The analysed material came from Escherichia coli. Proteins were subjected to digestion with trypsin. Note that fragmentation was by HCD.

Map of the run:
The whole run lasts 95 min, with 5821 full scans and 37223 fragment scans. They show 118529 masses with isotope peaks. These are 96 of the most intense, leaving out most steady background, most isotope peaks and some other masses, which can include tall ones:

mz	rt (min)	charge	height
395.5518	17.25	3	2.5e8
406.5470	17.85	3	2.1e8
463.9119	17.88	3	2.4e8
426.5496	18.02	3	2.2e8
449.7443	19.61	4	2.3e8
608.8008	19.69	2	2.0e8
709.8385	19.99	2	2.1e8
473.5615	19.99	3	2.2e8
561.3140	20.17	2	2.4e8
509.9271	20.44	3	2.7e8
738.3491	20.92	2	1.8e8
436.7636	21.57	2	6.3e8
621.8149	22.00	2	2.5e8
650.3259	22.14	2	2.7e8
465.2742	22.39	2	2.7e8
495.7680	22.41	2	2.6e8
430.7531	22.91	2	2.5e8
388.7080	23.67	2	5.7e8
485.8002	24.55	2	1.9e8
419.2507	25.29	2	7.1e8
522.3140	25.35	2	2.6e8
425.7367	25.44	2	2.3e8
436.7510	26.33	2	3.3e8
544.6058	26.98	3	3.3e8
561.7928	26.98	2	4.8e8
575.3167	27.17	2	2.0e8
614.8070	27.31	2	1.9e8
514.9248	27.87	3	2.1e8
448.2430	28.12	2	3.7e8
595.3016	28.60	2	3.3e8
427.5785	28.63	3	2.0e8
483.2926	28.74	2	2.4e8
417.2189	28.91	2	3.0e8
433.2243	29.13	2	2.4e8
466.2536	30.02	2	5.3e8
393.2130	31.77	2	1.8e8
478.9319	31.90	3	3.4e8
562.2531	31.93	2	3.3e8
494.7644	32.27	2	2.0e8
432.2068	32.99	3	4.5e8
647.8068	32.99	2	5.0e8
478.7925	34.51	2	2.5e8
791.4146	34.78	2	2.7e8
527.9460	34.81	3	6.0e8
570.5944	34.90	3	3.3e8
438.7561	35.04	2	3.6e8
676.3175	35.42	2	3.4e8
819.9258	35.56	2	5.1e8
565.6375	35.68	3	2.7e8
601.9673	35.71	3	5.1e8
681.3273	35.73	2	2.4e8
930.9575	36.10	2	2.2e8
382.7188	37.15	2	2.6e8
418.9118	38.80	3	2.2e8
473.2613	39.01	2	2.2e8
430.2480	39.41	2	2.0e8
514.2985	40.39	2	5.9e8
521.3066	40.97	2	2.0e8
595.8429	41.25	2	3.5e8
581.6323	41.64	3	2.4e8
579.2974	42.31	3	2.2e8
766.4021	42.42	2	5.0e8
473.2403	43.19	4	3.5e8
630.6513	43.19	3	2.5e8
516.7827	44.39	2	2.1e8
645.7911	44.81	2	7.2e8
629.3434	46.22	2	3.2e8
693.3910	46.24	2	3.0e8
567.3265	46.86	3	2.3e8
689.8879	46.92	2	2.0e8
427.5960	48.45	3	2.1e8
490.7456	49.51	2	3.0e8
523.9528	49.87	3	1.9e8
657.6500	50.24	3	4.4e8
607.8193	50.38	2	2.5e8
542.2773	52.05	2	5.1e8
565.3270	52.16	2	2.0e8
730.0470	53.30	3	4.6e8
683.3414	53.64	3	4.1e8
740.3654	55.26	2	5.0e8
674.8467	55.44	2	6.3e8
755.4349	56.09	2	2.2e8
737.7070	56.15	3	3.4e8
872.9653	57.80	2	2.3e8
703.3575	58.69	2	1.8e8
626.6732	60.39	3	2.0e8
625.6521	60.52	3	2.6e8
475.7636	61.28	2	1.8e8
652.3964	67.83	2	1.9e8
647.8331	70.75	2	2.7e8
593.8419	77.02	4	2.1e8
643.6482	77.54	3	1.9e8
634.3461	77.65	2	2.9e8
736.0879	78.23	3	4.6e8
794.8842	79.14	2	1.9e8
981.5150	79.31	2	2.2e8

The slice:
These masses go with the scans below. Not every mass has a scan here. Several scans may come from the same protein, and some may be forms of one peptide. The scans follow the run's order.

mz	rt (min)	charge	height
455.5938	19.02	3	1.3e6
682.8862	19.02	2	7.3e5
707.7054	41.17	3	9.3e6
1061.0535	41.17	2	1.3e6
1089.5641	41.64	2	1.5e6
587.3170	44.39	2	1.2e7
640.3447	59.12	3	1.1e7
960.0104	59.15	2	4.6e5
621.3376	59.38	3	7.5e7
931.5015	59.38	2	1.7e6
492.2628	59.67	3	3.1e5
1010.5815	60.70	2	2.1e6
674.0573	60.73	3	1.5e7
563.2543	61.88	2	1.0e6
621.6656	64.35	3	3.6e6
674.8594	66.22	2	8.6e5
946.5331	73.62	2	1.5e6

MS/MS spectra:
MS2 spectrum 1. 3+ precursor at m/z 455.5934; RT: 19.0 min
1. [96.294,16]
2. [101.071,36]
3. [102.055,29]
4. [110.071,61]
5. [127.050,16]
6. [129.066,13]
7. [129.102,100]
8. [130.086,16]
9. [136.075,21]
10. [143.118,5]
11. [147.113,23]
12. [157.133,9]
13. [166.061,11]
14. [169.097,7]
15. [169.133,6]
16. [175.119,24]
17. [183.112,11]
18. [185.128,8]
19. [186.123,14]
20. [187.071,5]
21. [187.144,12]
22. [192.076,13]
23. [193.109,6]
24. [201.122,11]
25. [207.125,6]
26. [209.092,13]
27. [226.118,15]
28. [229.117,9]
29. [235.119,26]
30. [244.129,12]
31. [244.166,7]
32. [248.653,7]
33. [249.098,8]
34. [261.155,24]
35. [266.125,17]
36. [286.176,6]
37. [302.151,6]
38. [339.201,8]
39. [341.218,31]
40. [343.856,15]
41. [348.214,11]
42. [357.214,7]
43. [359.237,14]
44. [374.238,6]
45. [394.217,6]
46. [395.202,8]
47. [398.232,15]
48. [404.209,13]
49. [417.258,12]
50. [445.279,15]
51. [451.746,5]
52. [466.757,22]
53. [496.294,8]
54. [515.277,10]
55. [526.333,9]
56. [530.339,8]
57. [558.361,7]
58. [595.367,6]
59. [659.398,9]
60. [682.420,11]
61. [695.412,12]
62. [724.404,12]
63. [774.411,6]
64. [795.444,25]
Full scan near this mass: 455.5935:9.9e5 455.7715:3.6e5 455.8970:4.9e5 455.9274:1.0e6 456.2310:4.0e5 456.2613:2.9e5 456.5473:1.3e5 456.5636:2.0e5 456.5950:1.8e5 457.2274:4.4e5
Plausible peptides: {"(+57.02)-AHKPGSATIALNK": "60%", "AH(+57.02)KPGSATIALNK": "30%"}
Ion assignments (best match): a1 101.07, immonium H 110.07, b1 129.07, y1-H2O 129.10, y1-NH3 130.09, y1 147.11, y2-NH3 244.13, y2 261.16, b2 266.13, internal-ATI 286.18, y3-NH3 357.21, y3 374.24, b3 394.22, b8-H2O(2+) 395.20, b8(2+) 404.21, y4 445.28, b9-H2O(2+) 451.75, y5 558.36, y6 659.40

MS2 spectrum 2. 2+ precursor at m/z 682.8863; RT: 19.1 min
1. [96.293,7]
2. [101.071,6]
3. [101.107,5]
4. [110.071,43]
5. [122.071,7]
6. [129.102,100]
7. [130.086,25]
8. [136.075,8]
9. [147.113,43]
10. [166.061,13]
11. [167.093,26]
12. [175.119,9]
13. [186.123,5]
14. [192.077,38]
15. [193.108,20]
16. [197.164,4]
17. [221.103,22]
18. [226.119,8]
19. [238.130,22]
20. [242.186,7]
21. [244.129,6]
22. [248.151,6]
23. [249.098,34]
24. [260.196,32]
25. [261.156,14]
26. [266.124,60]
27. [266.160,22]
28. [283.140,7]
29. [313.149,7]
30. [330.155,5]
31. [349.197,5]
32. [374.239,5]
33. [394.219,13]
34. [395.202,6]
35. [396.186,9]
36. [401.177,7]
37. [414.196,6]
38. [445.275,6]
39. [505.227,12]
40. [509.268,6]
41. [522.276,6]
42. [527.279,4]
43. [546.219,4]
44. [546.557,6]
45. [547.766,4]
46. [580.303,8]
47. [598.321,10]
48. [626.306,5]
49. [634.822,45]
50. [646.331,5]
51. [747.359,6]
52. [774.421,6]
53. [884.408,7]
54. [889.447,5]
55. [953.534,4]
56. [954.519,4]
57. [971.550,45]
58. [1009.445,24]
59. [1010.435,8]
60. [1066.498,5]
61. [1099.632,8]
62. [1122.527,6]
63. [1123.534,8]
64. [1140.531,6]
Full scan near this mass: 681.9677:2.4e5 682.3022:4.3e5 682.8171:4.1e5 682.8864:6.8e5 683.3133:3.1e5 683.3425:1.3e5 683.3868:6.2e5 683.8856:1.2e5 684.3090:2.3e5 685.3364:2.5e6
Plausible peptides: {"(+57.02)-AHKPGSATIALNK": "60%", "AH(+57.02)KPGSATIALNK": "10%"}
Ion assignments (best match): a1 101.07, immonium K 101.11, immonium H 110.07, y1-H2O 129.10, y1-NH3 130.09, y1 147.11, a2 238.13, y2-NH3 244.13, y2 261.16, b2 266.12, internal-PGSA 313.15, y3 374.24, b3 394.22, b8-H2O(2+) 395.20, internal-PGSAT 414.20, y4 445.28, internal-PGSATI 527.28, y10-H2O 953.53, y10-NH3 954.52, y10 971.55

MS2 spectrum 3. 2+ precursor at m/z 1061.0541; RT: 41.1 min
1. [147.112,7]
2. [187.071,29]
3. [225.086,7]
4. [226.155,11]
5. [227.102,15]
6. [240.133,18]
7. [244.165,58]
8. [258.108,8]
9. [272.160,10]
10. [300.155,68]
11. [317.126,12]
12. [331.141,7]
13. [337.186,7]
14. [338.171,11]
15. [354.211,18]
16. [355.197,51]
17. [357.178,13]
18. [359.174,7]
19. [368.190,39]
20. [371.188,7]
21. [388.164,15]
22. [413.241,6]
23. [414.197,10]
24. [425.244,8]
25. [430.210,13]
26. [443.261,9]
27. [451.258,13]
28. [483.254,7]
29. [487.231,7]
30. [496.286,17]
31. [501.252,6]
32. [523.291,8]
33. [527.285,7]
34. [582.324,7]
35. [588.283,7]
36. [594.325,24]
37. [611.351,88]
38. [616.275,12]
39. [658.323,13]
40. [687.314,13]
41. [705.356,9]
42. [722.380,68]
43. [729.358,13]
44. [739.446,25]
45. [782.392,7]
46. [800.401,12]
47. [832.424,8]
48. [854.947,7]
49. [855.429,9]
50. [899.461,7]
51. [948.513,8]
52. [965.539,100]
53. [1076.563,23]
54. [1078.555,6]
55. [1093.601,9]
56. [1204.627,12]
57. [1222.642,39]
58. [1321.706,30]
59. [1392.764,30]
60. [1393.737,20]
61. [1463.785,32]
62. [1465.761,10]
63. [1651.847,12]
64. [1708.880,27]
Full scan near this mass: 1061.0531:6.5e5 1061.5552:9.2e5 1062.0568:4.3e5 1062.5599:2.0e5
Plausible peptides: {"GEILGGMAAVEQPEKPAAQPK": "99%"}
Ion assignments: y1 147.11, b2 187.07, y2-H2O 226.16, internal-PE 227.10, internal-PAA 240.13, y2 244.17, internal-EQ 258.11, a3 272.16, b3 300.16, internal-GGMA 317.13, internal-GMAA 331.14, y3-H2O 354.21, y3-NH3 355.20, internal-VEQ 357.18, internal-LGGM 359.17, internal-PAAQ 368.19, b4 413.24, y4 443.26, internal-QPEK 483.25, internal-PEKPA 523.29, b6 527.29, y6-NH3 594.33, y6 611.35, b7 658.32, b8 729.36, y7 739.45, b9-H2O 782.39, b9 800.40, y17(2+) 854.95, b10 899.46, y9-NH3 948.51, y9 965.54, y10-NH3 1076.56, y10 1093.60, y11-H2O 1204.63, y11 1222.64, y12 1321.71, y13 1392.76, y14 1463.79, y16 1651.85, y17 1708.88

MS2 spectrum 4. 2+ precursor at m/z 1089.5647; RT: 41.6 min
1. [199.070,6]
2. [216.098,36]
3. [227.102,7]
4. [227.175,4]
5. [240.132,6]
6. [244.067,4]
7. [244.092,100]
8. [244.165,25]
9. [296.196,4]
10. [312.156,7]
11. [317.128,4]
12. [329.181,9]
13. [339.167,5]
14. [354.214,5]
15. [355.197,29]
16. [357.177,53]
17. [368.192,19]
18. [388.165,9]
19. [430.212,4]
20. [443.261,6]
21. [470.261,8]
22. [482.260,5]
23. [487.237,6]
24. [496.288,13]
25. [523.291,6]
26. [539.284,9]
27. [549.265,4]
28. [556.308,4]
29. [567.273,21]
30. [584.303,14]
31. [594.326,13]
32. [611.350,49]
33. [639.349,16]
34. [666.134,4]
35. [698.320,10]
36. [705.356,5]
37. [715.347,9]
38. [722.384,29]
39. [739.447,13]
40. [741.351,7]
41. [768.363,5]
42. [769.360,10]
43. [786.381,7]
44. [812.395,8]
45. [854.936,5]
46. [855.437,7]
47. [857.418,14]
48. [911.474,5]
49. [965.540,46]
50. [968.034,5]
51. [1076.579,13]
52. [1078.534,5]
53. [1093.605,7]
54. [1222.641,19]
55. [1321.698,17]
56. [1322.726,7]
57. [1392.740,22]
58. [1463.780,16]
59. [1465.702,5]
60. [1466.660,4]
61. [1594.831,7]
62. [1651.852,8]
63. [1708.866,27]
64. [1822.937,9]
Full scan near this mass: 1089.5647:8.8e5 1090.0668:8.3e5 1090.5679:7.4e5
Plausible peptides: {"(+57.02)-GEILGGMAAVEQPEKPAAQPK": "40%", "GE(+57.02)ILGGMAAVEQPEKPAAQPK": "20%"}
Ion assignments (best match): a2 216.10, internal-PE 227.10, internal-IL 227.18, internal-PAA 240.13, b2 244.09, y2 244.17, internal-GGMA 317.13, a3 329.18, b3-H2O 339.17, y3-H2O 354.21, y3-NH3 355.20, b3 357.18, internal-PAAQ 368.19, y4 443.26, b4 470.26, a6 556.31, b6 584.30, y6-NH3 594.33, y6 611.35, b7 715.35, y7 739.45, b8-H2O 768.36, b8 786.38, y17(2+) 854.94, y17(2+) M+1 855.44, b9 857.42, y18(2+) 911.47, y9 965.54, y10-NH3 1076.58, y10 1093.61, y11 1222.64, y12 1321.70, y13 1392.74, y14 1463.78, y15 1594.83, y16 1651.85, y17 1708.87

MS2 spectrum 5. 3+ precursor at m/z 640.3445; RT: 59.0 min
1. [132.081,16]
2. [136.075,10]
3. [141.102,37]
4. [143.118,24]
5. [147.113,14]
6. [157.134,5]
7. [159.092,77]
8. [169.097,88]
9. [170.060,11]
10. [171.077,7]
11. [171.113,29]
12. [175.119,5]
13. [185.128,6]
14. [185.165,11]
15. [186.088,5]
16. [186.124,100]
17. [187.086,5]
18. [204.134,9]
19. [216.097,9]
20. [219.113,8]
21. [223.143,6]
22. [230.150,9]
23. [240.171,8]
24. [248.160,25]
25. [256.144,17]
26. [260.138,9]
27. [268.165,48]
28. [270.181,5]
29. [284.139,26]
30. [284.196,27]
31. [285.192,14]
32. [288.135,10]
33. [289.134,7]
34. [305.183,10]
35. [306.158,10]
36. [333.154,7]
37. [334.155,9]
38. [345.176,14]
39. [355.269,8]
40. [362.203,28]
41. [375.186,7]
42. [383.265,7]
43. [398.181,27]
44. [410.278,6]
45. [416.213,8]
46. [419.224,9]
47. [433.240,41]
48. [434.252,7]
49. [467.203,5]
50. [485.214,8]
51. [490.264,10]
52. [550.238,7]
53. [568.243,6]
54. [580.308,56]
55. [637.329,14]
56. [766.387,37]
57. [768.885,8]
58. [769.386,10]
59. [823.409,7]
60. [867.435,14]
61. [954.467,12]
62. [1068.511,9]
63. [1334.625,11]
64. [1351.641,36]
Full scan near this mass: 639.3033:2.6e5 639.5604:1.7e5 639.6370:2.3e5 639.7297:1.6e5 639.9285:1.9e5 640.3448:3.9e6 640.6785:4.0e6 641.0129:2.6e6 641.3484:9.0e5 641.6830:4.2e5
Plausible peptides: {"LGIVK(+57.02)PWNSTWFANTK": "90%"}
Ion assignments: a2 143.12, y1 147.11, immonium W 159.09, b2 171.11, internal-AN 186.09, internal-NT 216.10, internal-FA 219.11, y2-H2O 230.15, y2 248.16, internal-PW-CO 256.14, internal-TW-CO 260.14, internal-GIV 270.18, internal-PW 284.14, b3 284.20, internal-VK(+57.02) 285.19, internal-TW 288.14, internal-WF-CO 306.16, internal-FAN 333.15, internal-WF 334.16, y3-NH3 345.18, a4 355.27, y3 362.20, y6-NH3(2+) 375.19, b4 383.27, internal-PWN 398.18, y4-NH3 416.21, y4 433.24, internal-PWNS 485.21, y5 580.31, y6 766.39, y12(2+) 768.89, y12(2+) M+1 769.39, y7 867.44, y8 954.47, y9 1068.51, y11-NH3 1334.63, y11 1351.64

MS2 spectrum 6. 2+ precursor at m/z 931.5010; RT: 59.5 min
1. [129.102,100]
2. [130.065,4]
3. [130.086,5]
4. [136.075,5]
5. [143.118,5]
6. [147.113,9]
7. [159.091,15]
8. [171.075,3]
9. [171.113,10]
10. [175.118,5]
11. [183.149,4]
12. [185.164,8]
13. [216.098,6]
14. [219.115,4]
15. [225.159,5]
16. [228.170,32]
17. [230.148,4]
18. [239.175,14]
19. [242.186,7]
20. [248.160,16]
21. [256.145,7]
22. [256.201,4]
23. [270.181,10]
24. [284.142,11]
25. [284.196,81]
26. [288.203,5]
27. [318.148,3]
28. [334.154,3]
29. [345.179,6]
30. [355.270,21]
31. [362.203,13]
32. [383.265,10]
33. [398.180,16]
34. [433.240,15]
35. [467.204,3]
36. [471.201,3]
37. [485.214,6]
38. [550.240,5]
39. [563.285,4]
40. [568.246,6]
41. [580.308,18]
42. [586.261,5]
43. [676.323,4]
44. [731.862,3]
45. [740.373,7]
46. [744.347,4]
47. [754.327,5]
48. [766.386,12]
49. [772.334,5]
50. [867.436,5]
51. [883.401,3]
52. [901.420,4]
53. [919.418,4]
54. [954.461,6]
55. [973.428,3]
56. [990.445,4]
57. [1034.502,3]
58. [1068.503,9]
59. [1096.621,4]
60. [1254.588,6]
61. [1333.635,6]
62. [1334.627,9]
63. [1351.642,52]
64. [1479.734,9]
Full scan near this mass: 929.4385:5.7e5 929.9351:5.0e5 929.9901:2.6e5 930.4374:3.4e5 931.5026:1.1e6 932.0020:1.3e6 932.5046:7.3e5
Relative to scan 5, the neutral mass is about 57.02 Da lighter. Recurring here: scan 5's y3, y4, y5, y6, y7, y8, y9 and y11. Moved by the same mass, divided by the ion's charge: scan 5's y12(2+) to 740.37.
Plausible peptides: {"LGIVKPWNSTWFANTK": "99%"}
Ion assignments: y1-H2O 129.10, y1-NH3 130.09, a2 143.12, y1 147.11, immonium W 159.09, b2 171.11, internal-NT 216.10, internal-FA 219.12, internal-VK 228.17, y2-H2O 230.15, y2 248.16, a3 256.20, internal-GIV 270.18, b3 284.20, internal-WF 334.15, y3-NH3 345.18, a4 355.27, y3 362.20, b4 383.27, internal-PWN 398.18, y4 433.24, internal-PWNS 485.21, y5-NH3 563.29, y5 580.31, internal-PWNST 586.26, y11(2+) 676.32, y12-NH3(2+) 731.86, y12(2+) 740.37, y6 766.39, y7 867.44, y8 954.46, y9 1068.50, b10 1096.62, y10 1254.59, y11-H2O 1333.64, y11-H2O M+1 1334.63, y11 1351.64, y12 1479.73

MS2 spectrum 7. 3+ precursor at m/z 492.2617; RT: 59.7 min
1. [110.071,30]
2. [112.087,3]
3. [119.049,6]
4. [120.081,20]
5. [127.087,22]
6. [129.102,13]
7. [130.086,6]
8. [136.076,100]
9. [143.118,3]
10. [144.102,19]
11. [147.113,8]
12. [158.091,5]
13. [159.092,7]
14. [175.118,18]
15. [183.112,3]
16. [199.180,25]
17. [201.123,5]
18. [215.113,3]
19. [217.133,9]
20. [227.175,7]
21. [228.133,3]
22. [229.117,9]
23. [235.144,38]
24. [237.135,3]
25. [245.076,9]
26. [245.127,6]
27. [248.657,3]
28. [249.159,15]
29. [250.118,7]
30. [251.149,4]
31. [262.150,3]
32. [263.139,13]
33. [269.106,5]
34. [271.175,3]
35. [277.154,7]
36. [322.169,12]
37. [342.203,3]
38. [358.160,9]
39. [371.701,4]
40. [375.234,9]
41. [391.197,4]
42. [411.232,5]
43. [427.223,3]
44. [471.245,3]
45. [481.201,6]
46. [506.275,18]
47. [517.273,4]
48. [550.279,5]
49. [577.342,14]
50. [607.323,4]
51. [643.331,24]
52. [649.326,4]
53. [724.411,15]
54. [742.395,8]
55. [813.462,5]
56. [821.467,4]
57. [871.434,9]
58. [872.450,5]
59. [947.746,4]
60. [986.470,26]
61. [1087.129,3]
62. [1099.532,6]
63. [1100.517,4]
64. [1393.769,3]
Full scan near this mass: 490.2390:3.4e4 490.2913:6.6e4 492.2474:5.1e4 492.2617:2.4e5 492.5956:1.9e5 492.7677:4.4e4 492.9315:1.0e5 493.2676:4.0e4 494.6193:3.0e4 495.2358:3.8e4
Plausible peptides: {"VYLIDEVHMLSR": "99%"}
Ion assignments: immonium H 110.07, immonium R-NH3 112.09, immonium Y 136.08, y1-NH3 158.09, y1 175.12, internal-LS-H2O 183.11, internal-LI-CO 199.18, internal-LS 201.12, internal-LI 227.18, internal-ID 229.12, a2 235.14, internal-VH 237.14, internal-DE 245.08, b2-H2O 245.13, internal-YL-CO 249.16, y2 262.15, b2 263.14, internal-HM 269.11, internal-YL 277.15, y5(2+) 322.17, internal-LID 342.20, internal-IDE 358.16, y6(2+) 371.70, y3 375.23, y7-H2O(2+) 427.22, internal-LIDE 471.25, internal-DEVH 481.20, y4 506.28, y9(2+) 550.28, b10(2+) 607.32, y5 643.33, y6 742.40, y7 871.43, y8 986.47

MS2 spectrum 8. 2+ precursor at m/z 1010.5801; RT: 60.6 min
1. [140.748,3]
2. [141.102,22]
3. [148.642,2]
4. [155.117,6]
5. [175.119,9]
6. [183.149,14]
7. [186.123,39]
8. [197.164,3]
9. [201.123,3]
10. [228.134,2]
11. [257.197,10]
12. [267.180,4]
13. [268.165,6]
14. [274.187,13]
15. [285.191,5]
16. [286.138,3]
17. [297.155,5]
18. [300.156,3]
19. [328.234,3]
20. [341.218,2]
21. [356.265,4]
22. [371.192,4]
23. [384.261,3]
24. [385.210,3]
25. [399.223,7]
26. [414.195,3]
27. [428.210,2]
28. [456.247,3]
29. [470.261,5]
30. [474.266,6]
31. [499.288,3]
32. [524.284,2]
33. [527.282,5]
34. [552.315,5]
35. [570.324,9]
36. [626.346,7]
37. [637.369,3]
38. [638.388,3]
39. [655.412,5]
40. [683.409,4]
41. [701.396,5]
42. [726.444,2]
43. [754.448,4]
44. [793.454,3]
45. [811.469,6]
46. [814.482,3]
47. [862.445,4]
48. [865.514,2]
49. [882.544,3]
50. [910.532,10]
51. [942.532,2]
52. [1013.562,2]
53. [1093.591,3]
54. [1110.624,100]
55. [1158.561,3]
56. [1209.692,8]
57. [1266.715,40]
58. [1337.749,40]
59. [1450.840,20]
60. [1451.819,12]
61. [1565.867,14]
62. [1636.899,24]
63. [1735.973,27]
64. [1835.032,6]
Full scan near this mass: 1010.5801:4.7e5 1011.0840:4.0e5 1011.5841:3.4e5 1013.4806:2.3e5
Plausible peptides: {"(+57.02)-KVVADIAGVPAQINIAEVR": "85%"}
Ion assignments: y1 175.12, b1 186.12, internal-IN 228.13, a2 257.20, b2-H2O 267.18, b2-NH3 268.17, y2 274.19, b2 285.19, internal-VAD 286.14, internal-PAQ 297.16, internal-ADI 300.16, internal-INI 341.22, a3 356.27, internal-ADIA 371.19, b3 384.26, internal-VVAD 385.21, internal-VADI 399.22, internal-NIAE 428.21, y4 474.27, internal-PAQIN 524.28, b5-H2O 552.32, b5 570.32, internal-PAQINI 637.37, a6 655.41, b6 683.41, y6 701.40, b7 754.45, b8-H2O 793.45, b8 811.47, y7 814.48, a9 882.54, b9 910.53, y8 942.53, y9 1013.56, y10-NH3 1093.59, y10 1110.62, y11 1209.69, y12 1266.72, y13 1337.75, y14 1450.84, y15 1565.87, y16 1636.90, y17 1735.97, y18 1835.03

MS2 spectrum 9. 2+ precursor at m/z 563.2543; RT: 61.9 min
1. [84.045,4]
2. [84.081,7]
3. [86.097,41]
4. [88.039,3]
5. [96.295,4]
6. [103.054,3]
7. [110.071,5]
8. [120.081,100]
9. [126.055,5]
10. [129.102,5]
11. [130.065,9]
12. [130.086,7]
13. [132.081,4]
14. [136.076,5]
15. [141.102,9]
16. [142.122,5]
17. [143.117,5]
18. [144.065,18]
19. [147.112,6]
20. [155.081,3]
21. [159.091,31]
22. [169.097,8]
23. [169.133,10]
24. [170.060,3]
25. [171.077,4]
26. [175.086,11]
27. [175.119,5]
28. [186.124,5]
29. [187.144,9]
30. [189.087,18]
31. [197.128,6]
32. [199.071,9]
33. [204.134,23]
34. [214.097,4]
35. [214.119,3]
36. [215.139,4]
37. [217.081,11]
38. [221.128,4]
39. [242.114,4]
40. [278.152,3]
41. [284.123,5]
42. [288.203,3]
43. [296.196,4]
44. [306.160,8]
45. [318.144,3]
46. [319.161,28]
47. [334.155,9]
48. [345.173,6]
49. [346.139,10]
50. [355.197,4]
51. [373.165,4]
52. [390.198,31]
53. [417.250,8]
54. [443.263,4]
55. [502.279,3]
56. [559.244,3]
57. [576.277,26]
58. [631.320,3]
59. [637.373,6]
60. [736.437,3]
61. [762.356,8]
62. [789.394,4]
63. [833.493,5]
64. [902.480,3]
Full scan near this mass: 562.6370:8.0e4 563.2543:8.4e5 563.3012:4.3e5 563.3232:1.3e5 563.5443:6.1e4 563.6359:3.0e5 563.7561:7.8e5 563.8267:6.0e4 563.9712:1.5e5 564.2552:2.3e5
Plausible peptides: unidentified

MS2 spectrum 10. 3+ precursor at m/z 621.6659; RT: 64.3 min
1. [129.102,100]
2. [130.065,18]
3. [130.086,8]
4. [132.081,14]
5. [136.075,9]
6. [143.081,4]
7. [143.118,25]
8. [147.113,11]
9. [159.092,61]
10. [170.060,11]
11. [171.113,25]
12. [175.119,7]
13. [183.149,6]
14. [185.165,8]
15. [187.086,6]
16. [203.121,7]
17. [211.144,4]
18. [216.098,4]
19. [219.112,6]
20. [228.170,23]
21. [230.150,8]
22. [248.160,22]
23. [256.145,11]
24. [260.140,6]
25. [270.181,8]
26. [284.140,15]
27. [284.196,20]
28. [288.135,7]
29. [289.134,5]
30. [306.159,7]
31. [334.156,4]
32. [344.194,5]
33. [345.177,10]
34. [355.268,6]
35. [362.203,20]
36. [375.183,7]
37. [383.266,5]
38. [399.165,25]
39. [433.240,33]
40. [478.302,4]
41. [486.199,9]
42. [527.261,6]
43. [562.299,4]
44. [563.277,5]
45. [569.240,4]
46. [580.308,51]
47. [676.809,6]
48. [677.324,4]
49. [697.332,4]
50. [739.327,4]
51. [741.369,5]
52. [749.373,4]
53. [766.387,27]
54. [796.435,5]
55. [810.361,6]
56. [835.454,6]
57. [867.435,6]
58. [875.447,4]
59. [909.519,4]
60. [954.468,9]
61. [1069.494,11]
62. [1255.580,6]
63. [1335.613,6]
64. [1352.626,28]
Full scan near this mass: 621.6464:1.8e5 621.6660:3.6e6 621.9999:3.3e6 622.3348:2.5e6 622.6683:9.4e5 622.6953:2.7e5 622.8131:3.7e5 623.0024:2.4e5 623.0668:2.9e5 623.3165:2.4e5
Against scan 6, this peptide measures about 0.99 Da heavier. Recurring here: that scan's y1, y2, y3, y4, y5, y6, y7 and y8. Shifted by that mass: scan 6's y9 to 1069.49, y10 to 1255.58, y11 to 1352.63.
Plausible peptides: {"LGIVKPWN(+0.98)STWFANTK": "99%"}
Ion assignments: y1-H2O 129.10, y1-NH3 130.09, a2 143.12, y1 147.11, immonium W 159.09, b2 171.11, internal-NT 216.10, internal-FA 219.11, internal-VK 228.17, y2-H2O 230.15, y2 248.16, internal-PW-CO 256.15, internal-TW-CO 260.14, internal-GIV 270.18, internal-PW 284.14, b3 284.20, internal-TW 288.14, internal-WF-CO 306.16, internal-WF 334.16, y3-H2O 344.19, y3-NH3 345.18, a4 355.27, y3 362.20, y6-NH3(2+) 375.18, b4 383.27, internal-PWN(+0.98) 399.17, y4 433.24, internal-PWN(+0.98)S 486.20, internal-KPWN(+0.98) 527.26, y5-H2O 562.30, y5-NH3 563.28, y5 580.31, y6 766.39, y7 867.44, y15(2+) 875.45, b8 909.52, y8 954.47, y9 1069.49, y10 1255.58, y11 1352.63

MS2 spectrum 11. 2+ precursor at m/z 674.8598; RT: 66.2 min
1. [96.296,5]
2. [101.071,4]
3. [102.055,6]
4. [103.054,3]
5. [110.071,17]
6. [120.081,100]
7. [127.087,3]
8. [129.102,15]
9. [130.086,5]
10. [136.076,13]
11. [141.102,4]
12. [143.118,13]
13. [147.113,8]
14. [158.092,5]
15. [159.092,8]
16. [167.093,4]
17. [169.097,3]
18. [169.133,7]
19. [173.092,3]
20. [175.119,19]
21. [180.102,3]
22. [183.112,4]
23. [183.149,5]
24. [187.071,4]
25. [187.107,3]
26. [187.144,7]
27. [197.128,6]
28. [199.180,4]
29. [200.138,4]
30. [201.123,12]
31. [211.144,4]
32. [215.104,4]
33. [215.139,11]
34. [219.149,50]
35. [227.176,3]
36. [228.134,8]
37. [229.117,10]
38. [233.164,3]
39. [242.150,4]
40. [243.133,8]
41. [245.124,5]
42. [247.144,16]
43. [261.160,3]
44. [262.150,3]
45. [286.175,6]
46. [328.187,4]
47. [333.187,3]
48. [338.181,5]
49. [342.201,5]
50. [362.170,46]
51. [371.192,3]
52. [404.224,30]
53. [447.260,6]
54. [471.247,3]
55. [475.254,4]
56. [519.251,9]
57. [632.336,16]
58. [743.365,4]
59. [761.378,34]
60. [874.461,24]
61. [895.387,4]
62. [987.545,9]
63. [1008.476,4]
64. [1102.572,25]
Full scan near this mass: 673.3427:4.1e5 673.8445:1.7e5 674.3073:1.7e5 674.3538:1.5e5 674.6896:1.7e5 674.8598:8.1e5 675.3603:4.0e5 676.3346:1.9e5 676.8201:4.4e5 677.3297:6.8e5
Plausible peptides: {"FVDLIEIDAASR": "99%"}
Ion assignments: immonium E 102.06, immonium F 120.08, y1-NH3 158.09, y1 175.12, internal-DA 187.07, internal-VD-CO 187.11, internal-LI-CO 199.18, internal-DL-CO 201.12, internal-VD 215.10, internal-IE-CO 215.14, a2 219.15, internal-LI 227.18, internal-DL 229.12, internal-IE 243.13, y2-NH3 245.12, b2 247.14, y2 262.15, internal-VDL 328.19, y3 333.19, internal-DLI 342.20, b3 362.17, internal-IDAA 371.19, y4 404.22, a4 447.26, internal-DLIE 471.25, b4 475.25, y5 519.25, y6 632.34, y7-H2O 743.37, y7 761.38, y8 874.46, y9 987.55, y10 1102.57

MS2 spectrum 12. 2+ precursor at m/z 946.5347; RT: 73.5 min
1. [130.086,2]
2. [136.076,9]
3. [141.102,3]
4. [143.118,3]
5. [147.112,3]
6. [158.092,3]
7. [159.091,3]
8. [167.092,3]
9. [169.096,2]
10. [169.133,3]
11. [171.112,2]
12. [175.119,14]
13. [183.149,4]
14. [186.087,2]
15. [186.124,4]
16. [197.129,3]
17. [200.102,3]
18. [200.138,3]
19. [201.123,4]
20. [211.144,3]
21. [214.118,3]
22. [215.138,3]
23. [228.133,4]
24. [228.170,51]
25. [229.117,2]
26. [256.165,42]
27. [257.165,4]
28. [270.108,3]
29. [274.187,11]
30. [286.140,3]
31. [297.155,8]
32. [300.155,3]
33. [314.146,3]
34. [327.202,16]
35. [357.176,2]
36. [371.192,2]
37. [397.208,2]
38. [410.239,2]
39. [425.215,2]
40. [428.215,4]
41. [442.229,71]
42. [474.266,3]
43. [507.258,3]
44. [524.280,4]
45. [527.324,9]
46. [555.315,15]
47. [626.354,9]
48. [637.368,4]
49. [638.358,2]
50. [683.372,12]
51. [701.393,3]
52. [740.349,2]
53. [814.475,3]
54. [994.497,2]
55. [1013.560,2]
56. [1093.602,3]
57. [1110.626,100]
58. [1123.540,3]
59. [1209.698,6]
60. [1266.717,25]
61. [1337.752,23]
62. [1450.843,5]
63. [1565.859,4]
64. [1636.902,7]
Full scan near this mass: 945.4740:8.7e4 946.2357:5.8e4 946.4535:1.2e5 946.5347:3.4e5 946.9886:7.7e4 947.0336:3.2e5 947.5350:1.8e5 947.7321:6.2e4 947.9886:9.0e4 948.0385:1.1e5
Relative to scan 8, this peptide measures about 128.09 Da lighter. Recurring here: scan 8's y7, y10, y11, y12, y13, y14, y15 and y16. Shifted by that mass: scan 8's b3 to 256.17 (b2 here), b5 to 442.23 (b4 here), b6 to 555.32 (b5 here), b7 to 626.35 (b6 here), b8 to 683.37 (b7 here).
Plausible peptides: {"(+57.02)-VVADIAGVPAQINIAEVR": "75%"}
Ion assignments: internal-PA-CO 141.10, internal-VA-CO 143.12, y1-NH3 158.09, internal-PA 169.10, internal-VP-CO 169.13, internal-VA 171.11, y1 175.12, internal-VP 197.13, internal-AQ 200.10, internal-IN-CO 200.14, internal-DI-CO 201.12, internal-IN 228.13, a2 228.17, internal-DI 229.12, b2 256.17, y2 274.19, internal-VAD 286.14, internal-PAQ 297.16, internal-ADI 300.16, b3 327.20, internal-DIAG 357.18, internal-ADIA 371.19, internal-PAQI 410.24, internal-NIAE 428.22, b4 442.23, y4 474.27, internal-PAQIN 524.28, b5 555.32, b6 626.35, internal-PAQINI 637.37, b7 683.37, y6 701.39, y7 814.48, y10-NH3 1093.60, y10 1110.63, y11 1209.70, y12 1266.72, y13 1337.75, y14 1450.84, y15 1565.86, y16 1636.90

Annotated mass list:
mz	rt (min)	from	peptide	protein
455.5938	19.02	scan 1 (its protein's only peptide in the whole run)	(+57.02)-AHKPGSATIALNK (site uncertain)	smpB (rests on one peptide)
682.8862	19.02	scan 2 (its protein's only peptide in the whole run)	(+57.02)-AHKPGSATIALNK (uncertain)	smpB, if the peptide is right (rests on one peptide)
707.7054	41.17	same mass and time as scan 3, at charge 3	GEILGGMAAVEQPEKPAAQPK	rpsC
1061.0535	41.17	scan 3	GEILGGMAAVEQPEKPAAQPK	rpsC
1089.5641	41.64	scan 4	(+57.02)-GEILGGMAAVEQPEKPAAQPK (only a guess)	rpsC, if the peptide is right
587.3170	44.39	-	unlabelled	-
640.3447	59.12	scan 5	LGIVK(+57.02)PWNSTWFANTK	rpsC
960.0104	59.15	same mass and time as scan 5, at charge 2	LGIVK(+57.02)PWNSTWFANTK	rpsC
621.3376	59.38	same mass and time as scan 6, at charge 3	LGIVKPWNSTWFANTK	rpsC
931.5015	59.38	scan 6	LGIVKPWNSTWFANTK	rpsC
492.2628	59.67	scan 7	VYLIDEVHMLSR	dnaX
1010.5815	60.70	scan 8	(+57.02)-KVVADIAGVPAQINIAEVR	rpsC
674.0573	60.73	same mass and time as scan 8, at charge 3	(+57.02)-KVVADIAGVPAQINIAEVR	rpsC
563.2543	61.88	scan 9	unlabelled	-
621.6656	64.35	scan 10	LGIVKPWN(+0.98)STWFANTK	rpsC
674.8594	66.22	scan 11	FVDLIEIDAASR	dnaX
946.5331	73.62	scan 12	(+57.02)-VVADIAGVPAQINIAEVR (uncertain)	rpsC, if the peptide is right

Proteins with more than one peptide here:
- Scans 3, 5, 6, 8 and 10: 3 peptides of Small ribosomal subunit protein uS3 (rpsC, P0A7V5). These scans cover residues 12-27, 89-107 and 205-225 of its 233 residues. Scans 4 and 12 may belong here too.
- Scans 7 and 11: 2 peptides of DNA polymerase III subunit tau (dnaX, P06710). These scans cover residues 87-98 and 122-133 of its 643 residues.